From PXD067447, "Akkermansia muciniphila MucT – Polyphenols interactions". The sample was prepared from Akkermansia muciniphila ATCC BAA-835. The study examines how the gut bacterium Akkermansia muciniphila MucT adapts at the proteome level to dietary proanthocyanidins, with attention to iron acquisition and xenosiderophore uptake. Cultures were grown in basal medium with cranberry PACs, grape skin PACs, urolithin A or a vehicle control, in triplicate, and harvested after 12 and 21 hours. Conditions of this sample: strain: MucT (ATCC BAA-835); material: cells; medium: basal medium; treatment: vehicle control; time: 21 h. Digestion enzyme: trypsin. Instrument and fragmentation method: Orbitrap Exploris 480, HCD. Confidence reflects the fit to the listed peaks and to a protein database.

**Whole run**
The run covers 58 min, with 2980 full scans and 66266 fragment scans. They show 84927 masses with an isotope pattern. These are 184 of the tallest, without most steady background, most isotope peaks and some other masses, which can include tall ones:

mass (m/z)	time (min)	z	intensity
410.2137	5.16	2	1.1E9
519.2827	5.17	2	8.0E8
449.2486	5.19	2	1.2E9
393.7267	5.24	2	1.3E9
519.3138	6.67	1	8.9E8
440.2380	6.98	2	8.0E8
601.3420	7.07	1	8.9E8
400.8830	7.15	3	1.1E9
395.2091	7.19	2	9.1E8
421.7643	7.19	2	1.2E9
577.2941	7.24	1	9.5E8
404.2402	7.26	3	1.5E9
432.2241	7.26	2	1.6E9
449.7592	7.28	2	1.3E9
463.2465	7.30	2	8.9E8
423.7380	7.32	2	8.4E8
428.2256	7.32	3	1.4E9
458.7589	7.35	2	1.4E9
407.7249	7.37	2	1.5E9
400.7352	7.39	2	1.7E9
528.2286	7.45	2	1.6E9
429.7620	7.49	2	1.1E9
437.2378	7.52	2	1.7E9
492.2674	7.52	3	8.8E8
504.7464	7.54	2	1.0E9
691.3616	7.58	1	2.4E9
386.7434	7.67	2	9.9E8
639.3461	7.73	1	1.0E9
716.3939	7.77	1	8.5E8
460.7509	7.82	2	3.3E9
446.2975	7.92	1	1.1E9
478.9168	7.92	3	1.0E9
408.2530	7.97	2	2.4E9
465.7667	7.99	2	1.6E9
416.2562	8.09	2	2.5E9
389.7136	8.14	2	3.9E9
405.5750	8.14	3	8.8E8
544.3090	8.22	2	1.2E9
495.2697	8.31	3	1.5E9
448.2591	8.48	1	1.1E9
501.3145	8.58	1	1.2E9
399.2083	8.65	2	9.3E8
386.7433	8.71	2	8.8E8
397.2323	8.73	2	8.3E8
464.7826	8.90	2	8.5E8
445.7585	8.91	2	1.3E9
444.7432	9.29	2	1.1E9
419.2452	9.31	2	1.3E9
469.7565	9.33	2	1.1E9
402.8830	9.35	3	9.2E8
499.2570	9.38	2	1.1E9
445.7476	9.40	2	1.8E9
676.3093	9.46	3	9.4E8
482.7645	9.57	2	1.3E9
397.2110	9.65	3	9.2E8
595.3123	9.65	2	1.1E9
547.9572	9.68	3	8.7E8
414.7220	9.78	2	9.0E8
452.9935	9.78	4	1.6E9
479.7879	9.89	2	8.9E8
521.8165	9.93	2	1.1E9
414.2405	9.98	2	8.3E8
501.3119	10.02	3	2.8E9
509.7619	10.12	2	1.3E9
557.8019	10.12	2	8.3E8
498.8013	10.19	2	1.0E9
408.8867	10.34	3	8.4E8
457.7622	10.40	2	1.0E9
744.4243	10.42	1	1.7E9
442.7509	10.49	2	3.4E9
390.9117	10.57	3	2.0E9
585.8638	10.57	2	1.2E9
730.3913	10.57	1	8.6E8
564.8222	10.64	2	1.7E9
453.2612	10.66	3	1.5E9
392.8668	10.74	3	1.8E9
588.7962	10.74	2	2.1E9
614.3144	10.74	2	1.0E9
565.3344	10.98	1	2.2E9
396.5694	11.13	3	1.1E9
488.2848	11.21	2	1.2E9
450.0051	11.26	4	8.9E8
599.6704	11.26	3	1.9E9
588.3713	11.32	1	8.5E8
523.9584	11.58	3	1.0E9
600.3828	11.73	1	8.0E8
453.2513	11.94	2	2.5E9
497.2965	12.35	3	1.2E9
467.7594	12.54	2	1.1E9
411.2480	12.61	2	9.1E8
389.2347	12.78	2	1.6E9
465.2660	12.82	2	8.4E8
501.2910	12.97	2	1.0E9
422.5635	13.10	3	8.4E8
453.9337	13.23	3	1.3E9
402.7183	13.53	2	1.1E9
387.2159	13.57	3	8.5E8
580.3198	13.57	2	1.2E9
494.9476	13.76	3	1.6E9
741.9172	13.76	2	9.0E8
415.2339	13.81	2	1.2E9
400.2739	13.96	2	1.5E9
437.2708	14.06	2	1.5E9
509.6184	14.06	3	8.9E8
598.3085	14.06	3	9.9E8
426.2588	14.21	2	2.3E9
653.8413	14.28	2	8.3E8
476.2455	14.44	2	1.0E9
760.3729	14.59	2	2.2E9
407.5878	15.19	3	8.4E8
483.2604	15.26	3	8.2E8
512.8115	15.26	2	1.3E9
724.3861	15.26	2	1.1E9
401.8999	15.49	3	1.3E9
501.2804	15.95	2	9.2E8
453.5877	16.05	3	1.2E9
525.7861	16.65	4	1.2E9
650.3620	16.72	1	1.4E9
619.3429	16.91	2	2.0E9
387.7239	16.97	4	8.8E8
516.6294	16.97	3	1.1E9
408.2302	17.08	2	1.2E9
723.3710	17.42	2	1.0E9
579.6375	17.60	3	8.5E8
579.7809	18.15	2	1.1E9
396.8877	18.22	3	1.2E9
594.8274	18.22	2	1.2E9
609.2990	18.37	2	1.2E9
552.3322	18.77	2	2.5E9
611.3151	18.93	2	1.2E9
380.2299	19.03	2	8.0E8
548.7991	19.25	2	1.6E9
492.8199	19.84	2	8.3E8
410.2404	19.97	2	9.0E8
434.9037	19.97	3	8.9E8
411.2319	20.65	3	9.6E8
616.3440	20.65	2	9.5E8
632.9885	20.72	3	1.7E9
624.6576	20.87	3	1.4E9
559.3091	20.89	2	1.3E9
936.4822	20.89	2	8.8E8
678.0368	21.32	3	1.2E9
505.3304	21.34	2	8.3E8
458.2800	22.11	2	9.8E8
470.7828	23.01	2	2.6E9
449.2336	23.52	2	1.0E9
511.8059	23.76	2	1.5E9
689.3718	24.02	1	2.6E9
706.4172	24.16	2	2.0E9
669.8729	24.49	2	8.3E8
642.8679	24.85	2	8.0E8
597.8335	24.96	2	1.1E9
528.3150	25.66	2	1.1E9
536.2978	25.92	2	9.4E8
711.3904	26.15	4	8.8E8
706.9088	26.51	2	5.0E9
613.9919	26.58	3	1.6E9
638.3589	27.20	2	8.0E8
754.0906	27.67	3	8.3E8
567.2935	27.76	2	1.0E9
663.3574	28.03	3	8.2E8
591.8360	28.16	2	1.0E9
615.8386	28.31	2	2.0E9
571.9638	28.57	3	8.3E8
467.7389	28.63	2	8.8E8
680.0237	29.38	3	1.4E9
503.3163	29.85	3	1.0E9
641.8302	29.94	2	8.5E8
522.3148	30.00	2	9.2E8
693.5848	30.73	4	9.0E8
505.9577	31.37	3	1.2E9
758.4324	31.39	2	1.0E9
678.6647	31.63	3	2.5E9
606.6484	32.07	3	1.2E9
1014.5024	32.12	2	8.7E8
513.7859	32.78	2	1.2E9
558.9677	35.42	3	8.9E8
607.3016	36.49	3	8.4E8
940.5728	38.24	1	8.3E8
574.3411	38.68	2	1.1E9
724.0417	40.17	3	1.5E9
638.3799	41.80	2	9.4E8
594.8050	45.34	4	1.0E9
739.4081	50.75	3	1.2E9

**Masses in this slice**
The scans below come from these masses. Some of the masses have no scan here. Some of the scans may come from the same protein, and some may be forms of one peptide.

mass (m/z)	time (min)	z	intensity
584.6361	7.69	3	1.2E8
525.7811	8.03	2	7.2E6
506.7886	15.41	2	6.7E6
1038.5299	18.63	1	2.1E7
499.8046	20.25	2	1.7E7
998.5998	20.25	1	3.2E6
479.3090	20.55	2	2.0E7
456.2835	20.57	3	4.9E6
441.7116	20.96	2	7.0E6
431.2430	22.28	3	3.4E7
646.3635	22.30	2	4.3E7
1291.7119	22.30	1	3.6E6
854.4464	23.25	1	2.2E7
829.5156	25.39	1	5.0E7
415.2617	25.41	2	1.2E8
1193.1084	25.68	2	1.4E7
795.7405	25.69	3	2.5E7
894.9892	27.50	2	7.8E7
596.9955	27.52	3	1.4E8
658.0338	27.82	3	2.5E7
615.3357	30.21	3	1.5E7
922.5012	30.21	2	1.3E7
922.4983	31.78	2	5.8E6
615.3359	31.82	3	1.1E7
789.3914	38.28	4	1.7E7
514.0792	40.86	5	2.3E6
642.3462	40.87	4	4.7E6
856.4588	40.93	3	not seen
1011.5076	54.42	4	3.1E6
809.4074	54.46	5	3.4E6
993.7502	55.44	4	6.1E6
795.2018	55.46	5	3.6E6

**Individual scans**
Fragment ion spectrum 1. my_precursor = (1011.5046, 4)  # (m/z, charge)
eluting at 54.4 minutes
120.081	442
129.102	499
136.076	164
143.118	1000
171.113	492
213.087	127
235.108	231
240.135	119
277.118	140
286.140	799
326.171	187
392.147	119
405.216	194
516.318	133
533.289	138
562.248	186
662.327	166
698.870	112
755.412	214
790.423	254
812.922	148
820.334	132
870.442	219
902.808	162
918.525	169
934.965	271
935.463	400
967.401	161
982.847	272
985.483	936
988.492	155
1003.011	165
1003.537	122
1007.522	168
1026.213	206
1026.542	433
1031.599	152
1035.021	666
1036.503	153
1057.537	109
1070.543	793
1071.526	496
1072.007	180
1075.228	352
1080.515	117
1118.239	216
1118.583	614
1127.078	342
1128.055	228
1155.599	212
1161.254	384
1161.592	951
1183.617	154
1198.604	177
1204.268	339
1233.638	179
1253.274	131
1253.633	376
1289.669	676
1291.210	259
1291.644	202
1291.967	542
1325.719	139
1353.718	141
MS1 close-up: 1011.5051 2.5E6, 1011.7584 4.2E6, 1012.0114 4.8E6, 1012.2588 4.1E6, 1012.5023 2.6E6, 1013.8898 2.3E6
Peptide candidates: {"GLDFEEEFLQEKPDILAVTEDDLYSDIKKELC(pam)AR": "70%"}
Annotation:
533.29 → y(4)
662.33 → y(5) +E
790.42 → y(6) +K
918.53 → y(7) +K
1031.60 → y(8) +I
1233.64 → y(10) +SD
698.87 → y(11)(2+) +Y
755.41 → y(12)(2+) +L
812.92 → y(13)(2+) +D
870.44 → y(14)(2+) +D
934.97 → y(15)(2+) +E
985.48 → y(16)(2+) +T
1035.02 → y(17)(2+) +V
1070.54 → y(18)(2+) +A
1127.08 → y(19)(2+) +L
1183.62 → y(20)(2+) +I
1289.67 → y(22)(2+) +PD
1353.72 → y(23)(2+) +K
902.81 → y(23)(3+)
988.49 → y(25)(3+) +QE
1026.21 → y(26)(3+) +L
1075.23 → y(27)(3+) +F
1118.24 → y(28)(3+) +E
1161.25 → y(29)(3+) +E
1204.27 → y(30)(3+) +E
1253.27 → y(31)(3+) +F
1291.64 → y(32)(3+) +D
171.11 → b(2) +GL
286.14 → b(3) +D
562.25 → b(5) +FE
820.33 → b(7) +EE
967.40 → b(8) +F
1118.58 → y(19)-NH3(2+)
143.12 → a(2)
213.09 → internal-PD
277.12 → internal-FE
326.17 → internal-PDI
392.15 → internal-DFE
120.08 → imm F
136.08 → imm Y
935.46 → y(15)(2+) iso1
1026.54 → y(26)(3+) iso1
1161.59 → y(29)(3+) iso1

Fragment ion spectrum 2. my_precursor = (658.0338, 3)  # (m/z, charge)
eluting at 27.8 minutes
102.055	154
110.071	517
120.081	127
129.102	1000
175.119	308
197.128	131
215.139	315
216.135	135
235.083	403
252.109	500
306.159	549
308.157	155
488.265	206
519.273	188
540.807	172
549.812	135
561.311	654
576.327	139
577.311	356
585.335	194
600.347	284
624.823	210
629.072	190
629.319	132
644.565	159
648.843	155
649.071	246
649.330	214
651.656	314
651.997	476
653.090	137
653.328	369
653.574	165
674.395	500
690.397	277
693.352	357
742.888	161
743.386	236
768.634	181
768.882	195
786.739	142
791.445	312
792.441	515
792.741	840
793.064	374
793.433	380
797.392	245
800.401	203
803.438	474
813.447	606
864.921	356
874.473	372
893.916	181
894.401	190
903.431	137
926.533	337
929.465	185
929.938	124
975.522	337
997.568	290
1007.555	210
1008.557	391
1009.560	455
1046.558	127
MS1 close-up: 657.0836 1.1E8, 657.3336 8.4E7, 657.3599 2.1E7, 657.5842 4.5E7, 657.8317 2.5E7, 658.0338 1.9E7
Peptide candidates: {"KGTQAVLDLATAEIGNSRK": "90%"}
Annotation:
561.31 → y(5)
674.40 → y(6) +I
803.44 → y(7) +E
874.47 → y(8) +A
975.52 → y(9) +T
488.27 → y(9)(2+)
1046.56 → y(10) +A
585.34 → b(6)
813.45 → b(8) +LD
926.53 → b(9) +L
997.57 → b(10) +A
549.81 → b(11)(2+) +T
129.10 → y(1)-H2O
629.32 → y(12)-NH3(2+)
540.81 → b(11)-H2O(2+)
576.33 → b(12)-H2O(2+)
102.06 → imm E

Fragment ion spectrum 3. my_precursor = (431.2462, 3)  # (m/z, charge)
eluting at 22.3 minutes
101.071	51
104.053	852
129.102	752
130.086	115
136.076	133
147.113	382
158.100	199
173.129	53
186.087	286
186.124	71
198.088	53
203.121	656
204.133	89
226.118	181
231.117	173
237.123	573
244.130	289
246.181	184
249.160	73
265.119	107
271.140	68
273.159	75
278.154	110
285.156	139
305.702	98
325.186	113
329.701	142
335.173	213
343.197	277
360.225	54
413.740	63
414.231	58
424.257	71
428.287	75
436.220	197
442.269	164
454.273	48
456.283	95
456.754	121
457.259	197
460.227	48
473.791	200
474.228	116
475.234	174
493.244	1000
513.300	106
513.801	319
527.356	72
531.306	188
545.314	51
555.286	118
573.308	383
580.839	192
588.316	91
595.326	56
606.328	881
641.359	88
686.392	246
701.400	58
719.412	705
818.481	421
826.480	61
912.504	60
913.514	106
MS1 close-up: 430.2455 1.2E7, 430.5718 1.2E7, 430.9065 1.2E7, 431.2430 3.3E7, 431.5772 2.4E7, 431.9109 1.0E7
Peptide candidates: {"MVDKVILGTGMK": "90%"}
Annotation:
147.11 → y(1) +K
278.15 → y(2) +M
335.17 → y(3) +G
436.22 → y(4) +T
493.24 → y(5) +G
606.33 → y(6) +L
719.41 → y(7) +I
818.48 → y(8) +V
473.79 → y(9)(2+) +K
531.31 → y(10)(2+) +D
580.84 → y(11)(2+) +V
231.12 → b(2) +MV
573.31 → b(5) +DKV
686.39 → b(6) +I
129.10 → y(1)-H2O
130.09 → y(1)-NH3
475.23 → y(5)-H2O
588.32 → y(6)-H2O
701.40 → y(7)-H2O
203.12 → a(2)
545.31 → a(5)
244.13 → internal-DK
343.20 → internal-VDK
442.27 → internal-VDKV
456.28 → internal-DKVI
104.05 → imm M

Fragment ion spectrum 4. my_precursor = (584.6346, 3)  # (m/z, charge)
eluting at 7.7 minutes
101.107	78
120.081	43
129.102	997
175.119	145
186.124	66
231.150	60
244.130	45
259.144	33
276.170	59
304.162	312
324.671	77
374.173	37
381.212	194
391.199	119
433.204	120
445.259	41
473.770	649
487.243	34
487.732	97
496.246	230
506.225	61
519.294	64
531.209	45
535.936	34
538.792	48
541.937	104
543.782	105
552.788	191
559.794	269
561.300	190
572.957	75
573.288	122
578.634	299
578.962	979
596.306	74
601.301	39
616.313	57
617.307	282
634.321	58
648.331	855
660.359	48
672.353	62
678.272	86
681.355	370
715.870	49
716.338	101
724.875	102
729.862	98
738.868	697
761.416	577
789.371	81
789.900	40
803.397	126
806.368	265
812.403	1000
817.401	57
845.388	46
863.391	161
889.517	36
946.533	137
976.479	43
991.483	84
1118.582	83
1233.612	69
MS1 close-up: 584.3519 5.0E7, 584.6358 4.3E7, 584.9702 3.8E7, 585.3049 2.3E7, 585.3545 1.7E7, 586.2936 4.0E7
Peptide candidates: not identified

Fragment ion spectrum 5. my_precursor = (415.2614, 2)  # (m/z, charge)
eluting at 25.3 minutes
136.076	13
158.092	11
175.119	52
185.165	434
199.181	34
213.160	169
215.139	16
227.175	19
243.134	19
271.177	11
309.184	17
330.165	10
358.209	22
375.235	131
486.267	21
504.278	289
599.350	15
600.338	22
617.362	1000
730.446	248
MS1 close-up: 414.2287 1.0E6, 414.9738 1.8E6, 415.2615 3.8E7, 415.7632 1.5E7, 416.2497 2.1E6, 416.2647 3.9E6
Peptide candidates: {"VLLESLR": "99%"}
Annotation:
175.12 → y(1) +R
375.24 → y(3) +SL
504.28 → y(4) +E
617.36 → y(5) +L
309.18 → y(5)(2+)
730.45 → y(6) +L
213.16 → b(2) +VL
158.09 → y(1)-NH3
271.18 → y(2)-NH3
358.21 → y(3)-NH3
486.27 → y(4)-H2O
599.35 → y(5)-H2O
600.34 → y(5)-NH3
185.17 → a(2)
199.18 → internal-LL-CO
215.14 → internal-LE-CO
227.18 → internal-LL
243.13 → internal-LE
330.17 → internal-LES

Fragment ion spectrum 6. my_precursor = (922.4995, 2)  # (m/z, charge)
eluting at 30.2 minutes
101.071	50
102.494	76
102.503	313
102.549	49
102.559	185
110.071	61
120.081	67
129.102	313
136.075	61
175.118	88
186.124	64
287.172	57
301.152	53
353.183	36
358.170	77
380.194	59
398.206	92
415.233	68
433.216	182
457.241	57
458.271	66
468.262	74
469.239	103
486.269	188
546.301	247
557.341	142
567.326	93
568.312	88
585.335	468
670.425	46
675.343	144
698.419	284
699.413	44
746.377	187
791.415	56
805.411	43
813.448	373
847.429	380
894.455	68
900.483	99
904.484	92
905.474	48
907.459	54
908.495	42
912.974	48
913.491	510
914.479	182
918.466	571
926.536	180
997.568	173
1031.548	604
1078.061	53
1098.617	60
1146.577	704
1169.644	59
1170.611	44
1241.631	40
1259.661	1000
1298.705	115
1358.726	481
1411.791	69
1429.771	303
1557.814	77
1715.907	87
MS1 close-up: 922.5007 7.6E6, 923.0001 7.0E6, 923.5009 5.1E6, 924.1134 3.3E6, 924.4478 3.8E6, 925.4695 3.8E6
Relative to scan 2, the neutral mass is about 128.10 Da lighter. The peaks in common include that scan's b(6), b(8), b(9) and b(10). Shifted by that mass: that scan's y(5) to 433.22 (y(4) here), y(6) to 546.30 (y(5) here), y(7) to 675.34 (y(6) here), y(8) to 746.38 (y(7) here), y(9) to 847.43 (y(8) here).
Peptide candidates: {"KGTQAVLDLATAEIGNSR": "99%"}
Annotation:
175.12 → y(1) +R
433.22 → y(4) +GNS
546.30 → y(5) +I
675.34 → y(6) +E
746.38 → y(7) +A
847.43 → y(8) +T
918.47 → y(9) +A
1031.55 → y(10) +L
1146.58 → y(11) +D
1259.66 → y(12) +L
1358.73 → y(13) +V
1429.77 → y(14) +A
1557.81 → y(15) +Q
1715.91 → y(17) +GT
186.12 → b(2) +KG
287.17 → b(3) +T
415.23 → b(4) +Q
486.27 → b(5) +A
585.34 → b(6) +V
698.42 → b(7) +L
813.45 → b(8) +D
926.54 → b(9) +L
997.57 → b(10) +A
1098.62 → b(11) +T
1169.64 → b(12) +A
1298.71 → b(13) +E
1411.79 → b(14) +I
398.21 → b(4)-NH3
468.26 → b(5)-H2O
469.24 → b(5)-NH3
567.33 → b(6)-H2O
568.31 → b(6)-NH3
458.27 → a(5)
557.34 → a(6)
670.43 → a(7)
913.49 → p-H2O(2+)
301.15 → internal-TQA
358.17 → internal-GTQA
101.07 → imm Q

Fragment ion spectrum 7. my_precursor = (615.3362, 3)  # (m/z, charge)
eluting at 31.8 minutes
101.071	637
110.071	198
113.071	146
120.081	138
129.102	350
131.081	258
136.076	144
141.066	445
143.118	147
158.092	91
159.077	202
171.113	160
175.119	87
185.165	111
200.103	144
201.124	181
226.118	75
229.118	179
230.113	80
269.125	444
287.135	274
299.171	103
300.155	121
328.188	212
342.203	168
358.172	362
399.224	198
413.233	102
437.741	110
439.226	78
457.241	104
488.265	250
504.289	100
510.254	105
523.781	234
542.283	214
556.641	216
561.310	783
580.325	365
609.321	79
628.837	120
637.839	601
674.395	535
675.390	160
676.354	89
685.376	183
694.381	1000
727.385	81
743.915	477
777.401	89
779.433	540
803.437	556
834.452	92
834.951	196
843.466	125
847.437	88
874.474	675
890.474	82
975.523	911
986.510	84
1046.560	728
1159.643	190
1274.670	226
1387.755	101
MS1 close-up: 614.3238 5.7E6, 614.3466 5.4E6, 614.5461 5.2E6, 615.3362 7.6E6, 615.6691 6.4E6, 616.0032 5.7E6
Against scan 2, the neutral mass is about 128.09 Da lighter. Shared peaks include scan 2's y(5), y(6), y(7), y(8), y(9), y(9)(2+) and y(10). Shifted by that mass: scan 2's b(6) to 457.24 (b(5) here).
Peptide candidates: {"GTQAVLDLATAEIGNSRK": "99%"}
Annotation:
504.29 → y(4)
561.31 → y(5) +G
674.40 → y(6) +I
803.44 → y(7) +E
874.47 → y(8) +A
437.74 → y(8)(2+)
975.52 → y(9) +T
488.27 → y(9)(2+)
1046.56 → y(10) +A
523.78 → y(10)(2+)
1159.64 → y(11) +L
580.33 → y(11)(2+)
1274.67 → y(12) +D
637.84 → y(12)(2+)
1387.76 → y(13) +L
694.38 → y(13)(2+)
743.92 → y(14)(2+) +V
779.43 → y(15)(2+) +A
843.47 → y(16)(2+) +Q
159.08 → b(2) +GT
287.14 → b(3) +Q
358.17 → b(4) +A
457.24 → b(5) +V
129.10 → y(1)-H2O
628.84 → y(12)-H2O(2+)
685.38 → y(13)-H2O(2+)
834.45 → y(16)-H2O(2+)
834.95 → y(16)-NH3(2+)
141.07 → b(2)-H2O
269.13 → b(3)-H2O
439.23 → b(5)-H2O
131.08 → a(2)
143.12 → internal-AV-CO
171.11 → internal-AV
200.10 → internal-QA
201.12 → internal-LD-CO
229.12 → internal-LD
230.11 → internal-TQ
299.17 → internal-QAV
300.16 → internal-DLA
328.19 → internal-VLD
342.20 → internal-LDL
399.22 → internal-AVLD
101.07 → imm Q

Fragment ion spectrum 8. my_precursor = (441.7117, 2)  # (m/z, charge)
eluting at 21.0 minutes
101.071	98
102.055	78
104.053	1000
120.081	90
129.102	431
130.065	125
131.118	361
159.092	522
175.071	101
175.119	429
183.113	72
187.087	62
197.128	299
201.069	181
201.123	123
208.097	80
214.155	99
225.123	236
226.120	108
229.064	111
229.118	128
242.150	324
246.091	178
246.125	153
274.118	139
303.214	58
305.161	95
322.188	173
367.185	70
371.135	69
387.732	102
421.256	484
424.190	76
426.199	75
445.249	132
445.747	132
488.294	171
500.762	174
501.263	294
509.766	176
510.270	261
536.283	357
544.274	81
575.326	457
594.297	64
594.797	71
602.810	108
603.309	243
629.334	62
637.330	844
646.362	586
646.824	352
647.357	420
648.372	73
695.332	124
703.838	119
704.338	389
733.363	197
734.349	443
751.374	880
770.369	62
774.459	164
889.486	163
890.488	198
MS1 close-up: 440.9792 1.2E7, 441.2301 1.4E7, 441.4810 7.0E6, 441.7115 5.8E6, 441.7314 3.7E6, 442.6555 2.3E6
Peptide candidates: {"MNTDVFR": "99%"}
Annotation:
175.12 → y(1) +R
322.19 → y(2) +F
421.26 → y(3) +V
536.28 → y(4) +D
637.33 → y(5) +T
751.37 → y(6) +N
246.09 → b(2) +MN
305.16 → y(2)-NH3
733.36 → y(6)-H2O
734.35 → y(6)-NH3
367.19 → y(6)-H2O(2+)
229.06 → b(2)-NH3
104.05 → imm M
120.08 → imm F
Another precursor seems to contribute: LQLDSWEDKASGQKR [z=4] - b(2) 242.15, y(2) 303.21, y(4) 488.29, y(5) 575.33, y(6) 646.36, y(7) 774.46, y(8) 889.49

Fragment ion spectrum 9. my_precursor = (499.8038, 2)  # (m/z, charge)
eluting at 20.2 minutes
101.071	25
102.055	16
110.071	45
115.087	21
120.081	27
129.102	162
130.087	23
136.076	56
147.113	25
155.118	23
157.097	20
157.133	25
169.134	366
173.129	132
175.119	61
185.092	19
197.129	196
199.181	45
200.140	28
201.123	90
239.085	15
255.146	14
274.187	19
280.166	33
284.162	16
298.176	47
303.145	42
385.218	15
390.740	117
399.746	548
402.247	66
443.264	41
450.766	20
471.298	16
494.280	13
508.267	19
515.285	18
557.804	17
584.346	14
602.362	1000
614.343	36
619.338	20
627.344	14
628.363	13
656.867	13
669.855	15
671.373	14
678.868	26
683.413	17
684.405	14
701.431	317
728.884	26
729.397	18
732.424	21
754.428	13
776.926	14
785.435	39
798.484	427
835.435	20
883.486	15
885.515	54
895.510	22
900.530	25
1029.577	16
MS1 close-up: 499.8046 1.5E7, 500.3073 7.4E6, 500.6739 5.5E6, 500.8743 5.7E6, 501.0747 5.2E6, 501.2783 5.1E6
Peptide candidates: {"LSPVTVQVR": "99%"}
Annotation:
175.12 → y(1) +R
274.19 → y(2) +V
402.25 → y(3) +Q
602.36 → y(5) +TV
701.43 → y(6) +V
798.48 → y(7) +P
399.75 → y(7)(2+)
885.52 → y(8) +S
443.26 → y(8)(2+)
201.12 → b(2) +LS
298.18 → b(3) +P
385.22 → y(3)-NH3
584.35 → y(5)-H2O
684.41 → y(6)-NH3
390.74 → y(7)-H2O(2+)
280.17 → b(3)-H2O
173.13 → a(2)
157.10 → internal-SP-CO
169.13 → internal-PV-CO
185.09 → internal-SP
197.13 → internal-PV
284.16 → internal-SPV
101.07 → imm Q

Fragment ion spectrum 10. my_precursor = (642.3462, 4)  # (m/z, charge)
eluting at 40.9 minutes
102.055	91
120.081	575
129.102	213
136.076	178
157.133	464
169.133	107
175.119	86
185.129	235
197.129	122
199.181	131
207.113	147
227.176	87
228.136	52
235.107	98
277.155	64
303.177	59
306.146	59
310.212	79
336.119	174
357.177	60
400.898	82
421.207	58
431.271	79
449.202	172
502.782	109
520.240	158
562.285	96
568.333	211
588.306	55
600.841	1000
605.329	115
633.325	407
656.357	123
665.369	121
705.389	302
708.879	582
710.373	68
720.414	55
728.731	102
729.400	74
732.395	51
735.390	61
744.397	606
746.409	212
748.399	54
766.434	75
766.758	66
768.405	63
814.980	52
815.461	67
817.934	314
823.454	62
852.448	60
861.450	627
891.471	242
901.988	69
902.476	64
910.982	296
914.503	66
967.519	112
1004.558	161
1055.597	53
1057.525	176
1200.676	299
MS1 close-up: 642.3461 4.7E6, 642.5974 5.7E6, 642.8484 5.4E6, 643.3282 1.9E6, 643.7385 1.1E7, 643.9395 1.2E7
Peptide candidates: {"ALGDYLIVSFASEPVLWHHKQR": "99%"}
Annotation:
175.12 → y(1) +R
303.18 → y(2) +Q
431.27 → y(3) +K
568.33 → y(4) +H
705.39 → y(5) +H
891.47 → y(6) +W
1004.56 → y(7) +L
502.78 → y(7)(2+)
1200.68 → y(9) +PV
600.84 → y(9)(2+)
400.90 → y(9)(3+)
665.37 → y(10)(2+) +E
708.88 → y(11)(2+) +S
744.40 → y(12)(2+) +A
817.93 → y(13)(2+) +F
861.45 → y(14)(2+) +S
910.98 → y(15)(2+) +V
967.52 → y(16)(2+) +I
185.13 → b(2) +AL
357.18 → b(4) +GD
520.24 → b(5) +Y
633.33 → b(6) +L
746.41 → b(7) +I
656.36 → y(10)-H2O(2+)
735.39 → y(12)-H2O(2+)
852.45 → y(14)-H2O(2+)
902.48 → y(15)-NH3(2+)
914.50 → b(9)-H2O
157.13 → a(2)
605.33 → a(6)
169.13 → internal-PV-CO
197.13 → internal-PV
199.18 → internal-LI-CO
207.11 → internal-SF-CO
227.18 → internal-LI
235.11 → internal-SF
277.16 → internal-YL
306.15 → internal-SFA
310.21 → internal-PVL
336.12 → internal-GDY
449.20 → internal-LGDY
102.06 → imm E
120.08 → imm F
136.08 → imm Y

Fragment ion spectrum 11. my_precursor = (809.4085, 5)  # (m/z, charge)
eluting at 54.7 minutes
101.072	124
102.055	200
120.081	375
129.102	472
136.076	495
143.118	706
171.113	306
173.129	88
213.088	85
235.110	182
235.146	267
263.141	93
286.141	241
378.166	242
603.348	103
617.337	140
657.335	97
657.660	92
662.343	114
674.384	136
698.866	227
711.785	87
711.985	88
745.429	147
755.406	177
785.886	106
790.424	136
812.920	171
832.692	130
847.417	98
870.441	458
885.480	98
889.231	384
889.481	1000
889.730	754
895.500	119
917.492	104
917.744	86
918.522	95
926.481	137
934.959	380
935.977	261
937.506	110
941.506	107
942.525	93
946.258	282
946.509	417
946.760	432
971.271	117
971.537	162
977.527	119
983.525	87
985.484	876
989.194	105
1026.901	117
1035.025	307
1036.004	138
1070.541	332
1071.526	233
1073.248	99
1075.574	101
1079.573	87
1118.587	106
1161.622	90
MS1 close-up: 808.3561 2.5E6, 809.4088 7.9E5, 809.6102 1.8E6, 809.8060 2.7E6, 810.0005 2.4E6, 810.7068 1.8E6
Peptide candidates: {"GLDFEEEFLQEKPDILAVTEDDLYSDIKKELC(pam)AR": "35%"}
Annotation:
790.42 → y(6)
918.52 → y(7) +K
617.34 → y(10)(2+) +SDI
698.87 → y(11)(2+) +Y
755.41 → y(12)(2+) +L
812.92 → y(13)(2+) +D
870.44 → y(14)(2+) +D
934.96 → y(15)(2+) +E
985.48 → y(16)(2+) +T
657.34 → y(16)(3+)
1035.03 → y(17)(2+) +V
1070.54 → y(18)(2+) +A
171.11 → b(2) +GL
286.14 → b(3) +D
143.12 → a(2)
101.07 → imm Q
102.06 → imm E
120.08 → imm F
136.08 → imm Y

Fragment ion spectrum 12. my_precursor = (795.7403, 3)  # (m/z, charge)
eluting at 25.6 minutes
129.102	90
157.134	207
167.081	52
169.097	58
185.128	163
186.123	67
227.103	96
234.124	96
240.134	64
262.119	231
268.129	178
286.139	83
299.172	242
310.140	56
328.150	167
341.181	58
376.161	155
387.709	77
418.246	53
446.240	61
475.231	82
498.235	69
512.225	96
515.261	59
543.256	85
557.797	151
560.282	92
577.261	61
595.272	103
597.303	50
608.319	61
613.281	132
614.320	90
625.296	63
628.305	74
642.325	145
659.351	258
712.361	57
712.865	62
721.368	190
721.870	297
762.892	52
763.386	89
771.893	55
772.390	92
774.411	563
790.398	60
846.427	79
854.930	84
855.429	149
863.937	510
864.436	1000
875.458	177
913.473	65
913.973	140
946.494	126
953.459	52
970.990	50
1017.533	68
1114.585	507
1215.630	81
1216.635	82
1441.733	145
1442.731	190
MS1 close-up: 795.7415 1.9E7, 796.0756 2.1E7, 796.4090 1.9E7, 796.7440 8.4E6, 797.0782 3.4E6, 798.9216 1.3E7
Peptide candidates: {"ALNFNVPSTPETPAATPGNSSGKK": "99%"}
Annotation:
774.41 → y(8)
387.71 → y(8)(2+)
875.46 → y(9) +T
946.49 → y(10) +A
1017.53 → y(11) +A
1114.59 → y(12) +P
557.80 → y(12)(2+)
1215.63 → y(13) +T
608.32 → y(13)(2+)
1441.73 → y(15) +PE
721.37 → y(15)(2+)
771.89 → y(16)(2+) +T
863.94 → y(18)(2+) +PS
913.47 → y(19)(2+) +V
185.13 → b(2) +AL
299.17 → b(3) +N
446.24 → b(4) +F
560.28 → b(5) +N
659.35 → b(6) +V
129.10 → y(1)-H2O
712.36 → y(15)-H2O(2+)
762.89 → y(16)-H2O(2+)
763.39 → y(16)-NH3(2+)
854.93 → y(18)-H2O(2+)
855.43 → y(18)-NH3(2+)
543.26 → b(5)-NH3
642.33 → b(6)-NH3
157.13 → a(2)
418.25 → a(4)
169.10 → internal-PA
186.12 → internal-GK
227.10 → internal-PE
234.12 → internal-NF-CO
240.13 → internal-PAA
262.12 → internal-NF
268.13 → internal-PST-H2O
286.14 → internal-PST
310.14 → internal-TPE-H2O
328.15 → internal-TPE
341.18 → internal-TPAA
376.16 → internal-NFN
475.23 → internal-NFNV
613.28 → internal-PSTPET
712.87 → y(15)-H2O(2+) iso1
721.87 → y(15)(2+) iso1
772.39 → y(16)(2+) iso1
864.44 → y(18)(2+) iso1
913.97 → y(19)(2+) iso1
1216.64 → y(13) iso1
1442.73 → y(15) iso1

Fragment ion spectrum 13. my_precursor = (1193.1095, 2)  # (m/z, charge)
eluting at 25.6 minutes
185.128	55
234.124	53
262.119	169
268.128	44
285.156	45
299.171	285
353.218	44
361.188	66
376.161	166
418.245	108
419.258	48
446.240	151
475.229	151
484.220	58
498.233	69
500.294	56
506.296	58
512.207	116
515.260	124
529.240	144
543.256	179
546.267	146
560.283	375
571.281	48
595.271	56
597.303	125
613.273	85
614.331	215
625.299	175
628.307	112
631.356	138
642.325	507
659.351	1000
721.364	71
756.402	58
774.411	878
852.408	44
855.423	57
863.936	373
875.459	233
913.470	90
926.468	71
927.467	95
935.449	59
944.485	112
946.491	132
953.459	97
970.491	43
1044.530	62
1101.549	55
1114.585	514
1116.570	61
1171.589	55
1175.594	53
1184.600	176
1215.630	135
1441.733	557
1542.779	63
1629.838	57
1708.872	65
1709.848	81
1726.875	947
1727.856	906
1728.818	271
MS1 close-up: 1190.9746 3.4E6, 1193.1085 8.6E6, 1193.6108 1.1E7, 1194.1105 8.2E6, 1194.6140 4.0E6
The same neutral mass as scan 12, at another charge and at about the same time. Shared peaks include that scan's y(9), y(10), y(12), y(13), y(15), y(15)(2+), y(18)(2+) and y(19)(2+).
Peptide candidates: {"ALNFNVPSTPETPAATPGNSSGKK": "99%"}
Annotation:
419.26 → y(4)
506.30 → y(5) +S
774.41 → y(8) +PGN
875.46 → y(9) +T
946.49 → y(10) +A
1114.59 → y(12) +PA
1215.63 → y(13) +T
1441.73 → y(15) +PE
721.36 → y(15)(2+)
1542.78 → y(16) +T
1726.88 → y(18) +PS
863.94 → y(18)(2+)
913.47 → y(19)(2+) +V
970.49 → y(20)(2+) +N
185.13 → b(2) +AL
299.17 → b(3) +N
446.24 → b(4) +F
560.28 → b(5) +N
659.35 → b(6) +V
756.40 → b(7) +P
944.49 → b(9) +ST
1708.87 → b(17)
1709.85 → y(18)-NH3
855.42 → y(18)-NH3(2+)
543.26 → b(5)-NH3
642.33 → b(6)-NH3
926.47 → b(9)-H2O
927.47 → b(9)-NH3
418.25 → a(4)
631.36 → a(6)
1184.60 → p-NH3(2+)
234.12 → internal-NF-CO
262.12 → internal-NF
361.19 → internal-FNV
376.16 → internal-NFN
475.23 → internal-NFNV

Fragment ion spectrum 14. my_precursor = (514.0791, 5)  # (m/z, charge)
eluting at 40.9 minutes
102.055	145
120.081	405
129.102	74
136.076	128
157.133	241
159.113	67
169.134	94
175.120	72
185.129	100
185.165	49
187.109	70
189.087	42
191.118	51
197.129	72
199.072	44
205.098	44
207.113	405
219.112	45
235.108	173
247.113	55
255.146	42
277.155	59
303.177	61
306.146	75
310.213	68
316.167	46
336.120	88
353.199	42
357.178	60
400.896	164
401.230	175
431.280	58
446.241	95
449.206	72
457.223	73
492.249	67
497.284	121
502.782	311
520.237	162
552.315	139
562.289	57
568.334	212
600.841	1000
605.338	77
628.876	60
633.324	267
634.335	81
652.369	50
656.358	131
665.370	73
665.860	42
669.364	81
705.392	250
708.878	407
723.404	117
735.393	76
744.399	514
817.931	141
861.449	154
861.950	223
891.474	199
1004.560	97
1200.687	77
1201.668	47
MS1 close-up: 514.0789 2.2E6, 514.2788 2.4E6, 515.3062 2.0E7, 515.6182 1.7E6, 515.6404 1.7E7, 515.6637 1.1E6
The same neutral mass as scan 10, at another charge and at about the same time. Recurring here: that scan's y(9), y(9)(2+), y(9)(3+), y(10)(2+), y(11)(2+), y(12)(2+), y(13)(2+) and y(14)(2+).
Peptide candidates: {"ALGDYLIVSFASEPVLWHHKQR": "99%"}
Annotation:
175.12 → y(1) +R
303.18 → y(2) +Q
431.28 → y(3) +K
568.33 → y(4) +H
705.39 → y(5) +H
353.20 → y(5)(2+)
891.47 → y(6) +W
446.24 → y(6)(2+)
1004.56 → y(7) +L
502.78 → y(7)(2+)
552.32 → y(8)(2+) +V
1200.69 → y(9) +P
600.84 → y(9)(2+)
400.90 → y(9)(3+)
665.37 → y(10)(2+) +E
708.88 → y(11)(2+) +S
744.40 → y(12)(2+) +A
817.93 → y(13)(2+) +F
861.45 → y(14)(2+) +S
185.13 → b(2) +AL
357.18 → b(4) +GD
520.24 → b(5) +Y
633.32 → b(6) +L
656.36 → y(10)-H2O(2+)
735.39 → y(12)-H2O(2+)
157.13 → a(2)
492.25 → a(5)
159.11 → internal-VS-CO
169.13 → internal-PV-CO
187.11 → internal-VS
191.12 → internal-FA-CO
197.13 → internal-PV
207.11 → internal-SF-CO
219.11 → internal-FA
235.11 → internal-SF
277.16 → internal-YL
306.15 → internal-SFA
310.21 → internal-PVL
336.12 → internal-GDY
449.21 → internal-LGDY
102.06 → imm E
120.08 → imm F
136.08 → imm Y
401.23 → y(9)(3+) iso1
861.95 → y(14)(2+) iso1

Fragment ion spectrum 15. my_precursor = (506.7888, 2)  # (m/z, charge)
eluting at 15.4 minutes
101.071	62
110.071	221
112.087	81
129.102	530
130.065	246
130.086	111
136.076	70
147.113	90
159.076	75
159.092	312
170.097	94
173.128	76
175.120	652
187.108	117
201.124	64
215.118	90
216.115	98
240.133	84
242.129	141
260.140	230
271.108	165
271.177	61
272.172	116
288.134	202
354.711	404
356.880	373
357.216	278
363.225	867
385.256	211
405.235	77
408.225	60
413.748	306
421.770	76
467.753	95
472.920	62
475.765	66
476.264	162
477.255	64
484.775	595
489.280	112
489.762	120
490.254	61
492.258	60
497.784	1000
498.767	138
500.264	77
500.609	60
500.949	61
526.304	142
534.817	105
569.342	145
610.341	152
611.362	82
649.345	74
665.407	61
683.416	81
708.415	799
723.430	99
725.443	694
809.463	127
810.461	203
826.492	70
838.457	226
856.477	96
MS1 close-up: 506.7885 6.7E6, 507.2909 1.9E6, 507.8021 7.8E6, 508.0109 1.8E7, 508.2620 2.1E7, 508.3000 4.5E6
Peptide candidates: {"WTPSRPLR": "99%"}
Annotation:
175.12 → y(1) +R
385.26 → y(3) +PL
725.44 → y(6) +PSR
363.23 → y(6)(2+)
826.49 → y(7) +T
413.75 → y(7)(2+)
288.13 → b(2) +WT
838.46 → b(7)
611.36 → y(5)-NH3
708.42 → y(6)-NH3
354.71 → y(6)-NH3(2+)
809.46 → y(7)-NH3
405.24 → y(7)-NH3(2+)
260.14 → a(2)
810.46 → a(7)
497.78 → p-H2O(2+)
112.09 → imm R-NH3
159.09 → imm W

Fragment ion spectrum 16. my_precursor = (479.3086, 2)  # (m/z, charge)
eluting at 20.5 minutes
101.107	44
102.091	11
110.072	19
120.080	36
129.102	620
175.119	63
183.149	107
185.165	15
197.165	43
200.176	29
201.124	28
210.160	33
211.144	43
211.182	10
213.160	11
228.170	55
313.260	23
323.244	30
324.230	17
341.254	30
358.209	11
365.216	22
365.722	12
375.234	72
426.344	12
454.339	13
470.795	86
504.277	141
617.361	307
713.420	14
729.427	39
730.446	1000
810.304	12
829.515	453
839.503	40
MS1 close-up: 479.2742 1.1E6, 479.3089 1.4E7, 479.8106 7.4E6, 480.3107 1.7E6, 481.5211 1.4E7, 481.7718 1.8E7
Against scan 5, this peptide measures about 128.09 Da heavier. Shared peaks include that scan's y(1), y(3), y(4), y(5) and y(6). Moved by the same mass: scan 5's b(2) to 341.25 (b(3) here).
Peptide candidates: {"KVLLESLR": "99%"}
Annotation:
175.12 → y(1) +R
375.23 → y(3) +SL
504.28 → y(4) +E
617.36 → y(5) +L
730.45 → y(6) +L
365.72 → y(6)(2+)
829.52 → y(7) +V
228.17 → b(2) +KV
341.25 → b(3) +L
454.34 → b(4) +L
358.21 → y(3)-NH3
713.42 → y(6)-NH3
210.16 → b(2)-H2O
211.14 → b(2)-NH3
323.24 → b(3)-H2O
324.23 → b(3)-NH3
101.11 → a(1)
200.18 → a(2)
313.26 → a(3)
426.34 → a(4)
470.80 → p-NH3(2+)
185.17 → internal-VL-CO
201.12 → internal-SL
213.16 → internal-VL

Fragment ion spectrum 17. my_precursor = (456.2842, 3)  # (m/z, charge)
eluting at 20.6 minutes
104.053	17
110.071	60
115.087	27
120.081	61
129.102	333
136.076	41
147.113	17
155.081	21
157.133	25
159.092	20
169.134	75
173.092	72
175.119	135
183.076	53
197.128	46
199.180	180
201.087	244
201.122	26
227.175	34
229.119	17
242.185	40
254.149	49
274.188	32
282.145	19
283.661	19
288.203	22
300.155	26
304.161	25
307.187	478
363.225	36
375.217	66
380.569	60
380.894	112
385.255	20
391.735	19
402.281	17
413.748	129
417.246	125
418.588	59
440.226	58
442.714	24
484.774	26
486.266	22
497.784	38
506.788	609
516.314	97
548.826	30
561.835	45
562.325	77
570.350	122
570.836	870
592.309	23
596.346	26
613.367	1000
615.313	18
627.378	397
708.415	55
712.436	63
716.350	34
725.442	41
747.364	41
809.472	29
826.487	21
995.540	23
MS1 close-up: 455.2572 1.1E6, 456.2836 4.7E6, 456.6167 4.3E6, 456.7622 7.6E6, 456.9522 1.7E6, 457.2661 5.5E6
Relative to scan 15, this peptide measures about 354.27 Da heavier. Shared peaks include scan 15's y(1), y(3), y(6) and y(6)(2+).
Peptide candidates: {"ILKWTPSRPLR": "99%"}
Annotation:
175.12 → y(1) +R
288.20 → y(2) +L
385.26 → y(3) +P
725.44 → y(6) +PSR
363.23 → y(6)(2+)
506.79 → y(8)(2+) +WT
570.84 → y(9)(2+) +K
380.89 → y(9)(3+)
627.38 → y(10)(2+) +L
418.59 → y(10)(3+)
227.18 → b(2) +IL
826.49 → b(7)
413.75 → b(7)(2+)
708.42 → y(6)-NH3
995.54 → y(8)-NH3
497.78 → y(8)-H2O(2+)
561.84 → y(9)-H2O(2+)
562.33 → y(9)-NH3(2+)
169.13 → b(3)-H2O(2+)
199.18 → a(2)
242.19 → internal-LK
159.09 → imm W
Another precursor seems to contribute: EAVPVLER [z=2] - b(2) 201.09, b(3) 300.16, y(2) 304.16, y(3) 417.25, y(4) 516.31, y(5) 613.37, y(6) 712.44

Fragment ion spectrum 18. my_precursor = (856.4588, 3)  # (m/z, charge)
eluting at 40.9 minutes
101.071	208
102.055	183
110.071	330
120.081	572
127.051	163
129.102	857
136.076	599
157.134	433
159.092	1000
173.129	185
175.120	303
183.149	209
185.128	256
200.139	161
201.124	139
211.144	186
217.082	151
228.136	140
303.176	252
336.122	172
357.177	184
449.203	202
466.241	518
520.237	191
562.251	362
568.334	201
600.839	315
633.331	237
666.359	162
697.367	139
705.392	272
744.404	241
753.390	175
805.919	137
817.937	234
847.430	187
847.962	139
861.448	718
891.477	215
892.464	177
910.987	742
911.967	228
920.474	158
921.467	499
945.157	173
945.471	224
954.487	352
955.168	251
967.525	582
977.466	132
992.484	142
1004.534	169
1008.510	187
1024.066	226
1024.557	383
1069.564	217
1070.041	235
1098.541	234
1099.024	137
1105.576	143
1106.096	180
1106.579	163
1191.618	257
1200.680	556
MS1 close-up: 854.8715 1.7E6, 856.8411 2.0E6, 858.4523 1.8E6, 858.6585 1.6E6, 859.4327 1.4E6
Peptide candidates: {"ALGDYLIVSFASEPVLWHHKQR selected as M+1": "99%"}
Annotation:
175.12 → y(1) +R
303.18 → y(2) +Q
568.33 → y(4) +HK
705.39 → y(5) +H
891.48 → y(6) +W
1004.53 → y(7) +L
1200.68 → y(9) +PV
600.84 → y(9)(2+)
744.40 → y(12)(2+) +ASE
817.94 → y(13)(2+) +F
861.45 → y(14)(2+) +S
910.99 → y(15)(2+) +V
967.53 → y(16)(2+) +I
1024.07 → y(17)(2+) +L
1105.58 → y(18)(2+) +Y
1191.62 → y(20)(2+) +GD
185.13 → b(2) +AL
357.18 → b(4) +GD
520.24 → b(5) +Y
633.33 → b(6) +L
157.13 → a(2)
217.08 → internal-SE
336.12 → internal-GDY
449.20 → internal-LGDY
101.07 → imm Q
102.06 → imm E
110.07 → imm H
120.08 → imm F
136.08 → imm Y
159.09 → imm W

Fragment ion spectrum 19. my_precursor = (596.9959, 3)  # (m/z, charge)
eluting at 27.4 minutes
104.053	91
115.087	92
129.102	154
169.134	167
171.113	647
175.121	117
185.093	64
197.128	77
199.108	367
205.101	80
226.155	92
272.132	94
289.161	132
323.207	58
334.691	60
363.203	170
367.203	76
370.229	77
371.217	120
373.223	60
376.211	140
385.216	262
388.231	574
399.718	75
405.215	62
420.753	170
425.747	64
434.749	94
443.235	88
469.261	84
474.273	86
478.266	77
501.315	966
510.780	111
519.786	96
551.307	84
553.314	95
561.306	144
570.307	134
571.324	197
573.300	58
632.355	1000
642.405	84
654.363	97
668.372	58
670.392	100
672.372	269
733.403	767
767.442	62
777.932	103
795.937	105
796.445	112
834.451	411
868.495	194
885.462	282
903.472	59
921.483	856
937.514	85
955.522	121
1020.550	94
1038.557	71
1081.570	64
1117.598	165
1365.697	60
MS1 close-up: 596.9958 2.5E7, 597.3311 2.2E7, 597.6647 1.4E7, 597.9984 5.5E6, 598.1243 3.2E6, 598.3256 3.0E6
Peptide candidates: {"TPPKFTPVSTTMLVNR": "99%"}
Annotation:
175.12 → y(1) +R
289.16 → y(2) +N
388.23 → y(3) +V
501.32 → y(4) +L
632.36 → y(5) +M
733.40 → y(6) +T
367.20 → y(6)(2+)
834.45 → y(7) +T
921.48 → y(8) +S
1020.55 → y(9) +V
510.78 → y(9)(2+)
1117.60 → y(10) +P
795.94 → y(14)(2+)
199.11 → b(2) +TP
571.32 → b(5) +PKF
672.37 → b(6) +T
385.22 → b(7)(2+) +P
868.50 → b(8) +V
434.75 → b(8)(2+)
955.52 → b(9) +S
478.27 → b(9)(2+)
272.13 → y(2)-NH3
903.47 → y(8)-H2O
553.31 → b(5)-H2O
654.36 → b(6)-H2O
376.21 → b(7)-H2O(2+)
425.75 → b(8)-H2O(2+)
937.51 → b(9)-H2O
469.26 → b(9)-H2O(2+)
1038.56 → b(10)-H2O
519.79 → b(10)-H2O(2+)
570.31 → b(11)-H2O(2+)
171.11 → a(2)
169.13 → internal-PV-CO
197.13 → internal-PV
226.16 → internal-PK
323.21 → internal-PPK
373.22 → internal-PKF
474.27 → internal-PKFT
668.37 → internal-PPKFTP
670.39 → internal-PKFTPV
104.05 → imm M
796.45 → y(14)(2+) iso1

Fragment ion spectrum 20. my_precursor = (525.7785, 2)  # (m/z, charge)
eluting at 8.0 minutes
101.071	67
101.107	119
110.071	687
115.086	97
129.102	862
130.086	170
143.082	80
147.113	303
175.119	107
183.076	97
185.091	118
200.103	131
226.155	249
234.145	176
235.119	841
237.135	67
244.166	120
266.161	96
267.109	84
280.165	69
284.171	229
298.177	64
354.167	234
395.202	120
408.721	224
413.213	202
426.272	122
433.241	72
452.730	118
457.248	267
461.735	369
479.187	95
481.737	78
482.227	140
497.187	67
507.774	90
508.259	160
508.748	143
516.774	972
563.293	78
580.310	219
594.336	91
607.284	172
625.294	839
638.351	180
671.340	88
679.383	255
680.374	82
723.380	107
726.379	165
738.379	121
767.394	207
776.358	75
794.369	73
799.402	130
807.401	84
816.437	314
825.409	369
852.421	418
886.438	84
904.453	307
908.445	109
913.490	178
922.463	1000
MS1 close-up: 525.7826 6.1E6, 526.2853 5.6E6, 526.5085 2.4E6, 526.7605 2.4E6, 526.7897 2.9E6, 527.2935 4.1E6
Peptide candidates: {"KPSIPDEHK": "90%"}
Annotation:
147.11 → y(1) +K
284.17 → y(2) +H
413.21 → y(3) +E
625.29 → y(5) +PD
738.38 → y(6) +I
825.41 → y(7) +S
922.46 → y(8) +P
461.74 → y(8)(2+)
226.16 → b(2) +KP
426.27 → b(4) +SI
638.35 → b(6) +PD
767.39 → b(7) +E
904.45 → b(8) +H
452.73 → b(8)(2+)
129.10 → y(1)-H2O
130.09 → y(1)-NH3
266.16 → y(2)-H2O
395.20 → y(3)-H2O
607.28 → y(5)-H2O
807.40 → y(7)-H2O
886.44 → b(8)-H2O
101.11 → a(1)
516.77 → p-H2O(2+)
185.09 → internal-PS
267.11 → internal-EH
280.17 → internal-PSI-H2O
298.18 → internal-PSI
479.19 → internal-PDEH
110.07 → imm H

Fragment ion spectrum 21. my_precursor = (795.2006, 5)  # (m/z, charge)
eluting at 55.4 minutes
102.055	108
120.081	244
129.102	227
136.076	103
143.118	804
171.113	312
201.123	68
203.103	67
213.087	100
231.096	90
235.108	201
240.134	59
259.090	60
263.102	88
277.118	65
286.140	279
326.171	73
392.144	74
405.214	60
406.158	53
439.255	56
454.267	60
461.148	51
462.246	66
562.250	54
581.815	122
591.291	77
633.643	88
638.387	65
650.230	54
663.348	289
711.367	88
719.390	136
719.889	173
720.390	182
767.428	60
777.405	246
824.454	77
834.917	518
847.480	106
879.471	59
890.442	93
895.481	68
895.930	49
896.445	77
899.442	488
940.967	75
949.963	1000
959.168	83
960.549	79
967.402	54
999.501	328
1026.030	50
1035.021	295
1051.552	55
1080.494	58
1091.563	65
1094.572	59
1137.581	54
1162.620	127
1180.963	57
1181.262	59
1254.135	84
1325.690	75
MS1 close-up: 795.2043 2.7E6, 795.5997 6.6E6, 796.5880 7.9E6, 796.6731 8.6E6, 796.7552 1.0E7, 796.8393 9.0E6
Peptide candidates: {"GLDFEEEFLQEKPDILAVTEDDLYSDIKKELCAR": "99%"}
Annotation:
462.25 → y(4)
591.29 → y(5) +E
719.39 → y(6) +K
847.48 → y(7) +K
960.55 → y(8) +I
1162.62 → y(10) +SD
581.82 → y(10)(2+)
1325.69 → y(11) +Y
663.35 → y(11)(2+)
719.89 → y(12)(2+) +L
777.41 → y(13)(2+) +D
834.92 → y(14)(2+) +D
899.44 → y(15)(2+) +E
949.96 → y(16)(2+) +T
633.64 → y(16)(3+)
999.50 → y(17)(2+) +V
1035.02 → y(18)(2+) +A
1091.56 → y(19)(2+) +L
1254.14 → y(22)(2+) +PDI
1051.55 → y(27)(3+)
1094.57 → y(28)(3+) +E
1137.58 → y(29)(3+) +E
171.11 → b(2) +GL
286.14 → b(3) +D
562.25 → b(5) +FE
967.40 → b(8) +EEF
1080.49 → b(9) +L
895.93 → b(15)(2+)
711.37 → y(12)-NH3(2+)
890.44 → y(15)-H2O(2+)
940.97 → y(16)-H2O(2+)
143.12 → a(2)
201.12 → internal-VT
203.10 → internal-TE-CO
213.09 → internal-PD
231.10 → internal-TE
235.11 → internal-DF-CO
259.09 → internal-EE
263.10 → internal-DF
277.12 → internal-FE
326.17 → internal-PDI
392.14 → internal-DFE
406.16 → internal-FEE
439.26 → internal-PDIL
454.27 → internal-KPDI
102.06 → imm E
120.08 → imm F
136.08 → imm Y
720.39 → y(12)(2+) iso1

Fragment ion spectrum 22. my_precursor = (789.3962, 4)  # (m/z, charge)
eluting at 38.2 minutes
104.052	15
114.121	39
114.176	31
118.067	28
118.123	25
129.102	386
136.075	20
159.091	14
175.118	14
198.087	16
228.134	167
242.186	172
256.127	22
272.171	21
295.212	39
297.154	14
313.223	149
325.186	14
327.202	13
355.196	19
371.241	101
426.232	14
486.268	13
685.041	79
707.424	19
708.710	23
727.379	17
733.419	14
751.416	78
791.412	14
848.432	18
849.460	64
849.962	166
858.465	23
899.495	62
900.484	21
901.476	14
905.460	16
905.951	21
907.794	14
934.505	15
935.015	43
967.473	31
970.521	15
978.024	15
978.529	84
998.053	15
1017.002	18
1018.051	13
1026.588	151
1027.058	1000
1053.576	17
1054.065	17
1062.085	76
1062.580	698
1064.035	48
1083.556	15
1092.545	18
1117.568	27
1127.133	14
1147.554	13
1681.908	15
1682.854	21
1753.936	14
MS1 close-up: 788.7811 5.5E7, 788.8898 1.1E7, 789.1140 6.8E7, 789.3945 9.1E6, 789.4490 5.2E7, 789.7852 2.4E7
Peptide candidates: {"GSAMSPAQIQEMLNNGATLGSHSVSHLYPR selected as M+1": "45%", "GSAMSPAQIQEMLN(deam)NGATLGSHSVSHLYPR": "10%"}
The extra dalton could be deamidation or an isotope peak.
Annotation for the leading candidate:
175.12 → y(1) +R
272.17 → y(2) +P
727.38 → y(13)(2+)
791.41 → y(15)(2+) +GA
848.43 → y(16)(2+) +N
905.46 → y(17)(2+) +N
1147.55 → y(21)-NH3(2+)
198.09 → b(3)-H2O
104.05 → imm M
136.08 → imm Y

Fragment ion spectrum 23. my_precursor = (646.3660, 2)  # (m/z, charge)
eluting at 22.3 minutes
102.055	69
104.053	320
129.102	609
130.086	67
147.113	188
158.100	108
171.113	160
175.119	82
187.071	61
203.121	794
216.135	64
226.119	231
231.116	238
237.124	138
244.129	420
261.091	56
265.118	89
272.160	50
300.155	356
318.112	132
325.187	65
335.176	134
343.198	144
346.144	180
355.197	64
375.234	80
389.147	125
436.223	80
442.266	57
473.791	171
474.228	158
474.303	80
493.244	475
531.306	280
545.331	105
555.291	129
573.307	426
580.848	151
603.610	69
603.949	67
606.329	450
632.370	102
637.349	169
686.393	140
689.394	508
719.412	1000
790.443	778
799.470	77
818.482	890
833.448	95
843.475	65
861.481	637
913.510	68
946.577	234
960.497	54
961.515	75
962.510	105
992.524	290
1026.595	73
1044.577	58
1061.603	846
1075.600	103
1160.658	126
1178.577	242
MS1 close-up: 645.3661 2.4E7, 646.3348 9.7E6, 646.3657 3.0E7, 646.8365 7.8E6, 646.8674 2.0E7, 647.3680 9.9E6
The same neutral mass as scan 3, at another charge and at about the same time. The peaks in common include scan 3's y(3), y(4), y(5), y(6), y(7), y(8), y(9)(2+) and y(10)(2+).
Peptide candidates: {"MVDKVILGTGMK": "90%"}
Annotation:
147.11 → y(1) +K
335.18 → y(3) +GM
436.22 → y(4) +T
493.24 → y(5) +G
606.33 → y(6) +L
719.41 → y(7) +I
818.48 → y(8) +V
946.58 → y(9) +K
473.79 → y(9)(2+)
1061.60 → y(10) +D
531.31 → y(10)(2+)
231.12 → b(2) +MV
346.14 → b(3) +D
573.31 → b(5) +KV
686.39 → b(6) +I
799.47 → b(7) +L
129.10 → y(1)-H2O
130.09 → y(1)-NH3
1044.58 → y(10)-NH3
555.29 → b(5)-H2O
203.12 → a(2)
637.35 → p-H2O(2+)
216.14 → internal-DK-CO
244.13 → internal-DK
272.16 → internal-LGT
343.20 → internal-VDK
442.27 → internal-VDKV
104.05 → imm M
Another precursor seems to contribute: IGEMATGSAVSIR [z=2] - b(2) 171.11, y(1) 175.12, b(3) 300.16, y(3) 375.23, y(4) 474.30, y(6) 632.37, y(7) 689.39, y(8) 790.44, y(9) 861.48, y(10) 992.52, y(12) 1178.58

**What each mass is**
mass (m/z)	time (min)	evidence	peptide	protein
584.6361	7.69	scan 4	unknown	-
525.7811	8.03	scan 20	KPSIPDEHK	Cytidyltransferase-related domain protein (B2ULM4)
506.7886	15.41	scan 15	WTPSRPLR	Polysaccharide deacetylase (B2ULZ2)
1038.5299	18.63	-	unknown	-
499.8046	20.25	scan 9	LSPVTVQVR	Polysaccharide deacetylase (B2ULZ2)
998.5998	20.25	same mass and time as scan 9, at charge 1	LSPVTVQVR	Polysaccharide deacetylase (B2ULZ2)
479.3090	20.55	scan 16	KVLLESLR	Cytidyltransferase-related domain protein (B2ULM4)
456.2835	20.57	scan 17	ILKWTPSRPLR	Polysaccharide deacetylase (B2ULZ2)
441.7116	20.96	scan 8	MNTDVFR	Polysaccharide deacetylase (B2ULZ2)
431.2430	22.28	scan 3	MVDKVILGTGMK	Cytidyltransferase-related domain protein (B2ULM4)
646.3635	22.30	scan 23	MVDKVILGTGMK	Cytidyltransferase-related domain protein (B2ULM4)
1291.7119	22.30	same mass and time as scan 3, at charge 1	MVDKVILGTGMK	Cytidyltransferase-related domain protein (B2ULM4)
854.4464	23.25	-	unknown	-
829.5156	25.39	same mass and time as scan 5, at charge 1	VLLESLR	Cytidyltransferase-related domain protein (B2ULM4)
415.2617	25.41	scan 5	VLLESLR	Cytidyltransferase-related domain protein (B2ULM4)
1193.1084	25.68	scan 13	ALNFNVPSTPETPAATPGNSSGKK	Polysaccharide deacetylase (B2ULZ2)
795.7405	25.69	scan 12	ALNFNVPSTPETPAATPGNSSGKK	Polysaccharide deacetylase (B2ULZ2)
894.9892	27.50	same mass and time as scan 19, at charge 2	TPPKFTPVSTTMLVNR	Cytidyltransferase-related domain protein (B2ULM4)
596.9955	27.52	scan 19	TPPKFTPVSTTMLVNR	Cytidyltransferase-related domain protein (B2ULM4)
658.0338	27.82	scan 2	KGTQAVLDLATAEIGNSRK	Polysaccharide deacetylase (B2ULZ2)
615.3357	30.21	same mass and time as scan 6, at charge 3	KGTQAVLDLATAEIGNSR	Polysaccharide deacetylase (B2ULZ2)
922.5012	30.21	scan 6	KGTQAVLDLATAEIGNSR	Polysaccharide deacetylase (B2ULZ2)
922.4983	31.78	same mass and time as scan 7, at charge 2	GTQAVLDLATAEIGNSRK	Polysaccharide deacetylase (B2ULZ2)
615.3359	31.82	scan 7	GTQAVLDLATAEIGNSRK	Polysaccharide deacetylase (B2ULZ2)
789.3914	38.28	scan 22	GSAMSPAQIQEMLNNGATLGSHSVSHLYPR selected as M+1 (only a guess)	Polysaccharide deacetylase (B2ULZ2), if the peptide is right
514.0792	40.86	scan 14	ALGDYLIVSFASEPVLWHHKQR	Cytidyltransferase-related domain protein (B2ULM4)
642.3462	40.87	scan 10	ALGDYLIVSFASEPVLWHHKQR	Cytidyltransferase-related domain protein (B2ULM4)
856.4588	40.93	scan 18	ALGDYLIVSFASEPVLWHHKQR selected as M+1	Cytidyltransferase-related domain protein (B2ULM4)
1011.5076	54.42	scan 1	GLDFEEEFLQEKPDILAVTEDDLYSDIKKELC(pam)AR (uncertain)	Cytidyltransferase-related domain protein (B2ULM4), if the peptide is right
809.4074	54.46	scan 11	GLDFEEEFLQEKPDILAVTEDDLYSDIKKELC(pam)AR (only a guess)	Cytidyltransferase-related domain protein (B2ULM4), if the peptide is right
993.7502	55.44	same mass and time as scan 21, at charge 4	GLDFEEEFLQEKPDILAVTEDDLYSDIKKELCAR	Cytidyltransferase-related domain protein (B2ULM4)
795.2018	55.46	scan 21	GLDFEEEFLQEKPDILAVTEDDLYSDIKKELCAR	Cytidyltransferase-related domain protein (B2ULM4)

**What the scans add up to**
- Scans 2, 6, 7, 8, 9, 12, 13, 15 and 17: 8 peptides of Polysaccharide deacetylase (Amuc_1616, B2ULZ2). These scans cover residues 149-155, 265-283, 353-376 and 437-456 of its 488 residues. Scan 22 may belong here too.
- Scans 3, 5, 10, 14, 16, 18, 19, 20, 21 and 23: 7 peptides of Cytidyltransferase-related domain protein (Amuc_1591, B2ULM4). These scans cover residues 26-76, 78-111 and 122-137 of its 363 residues. Scans 1 and 11 may belong here too.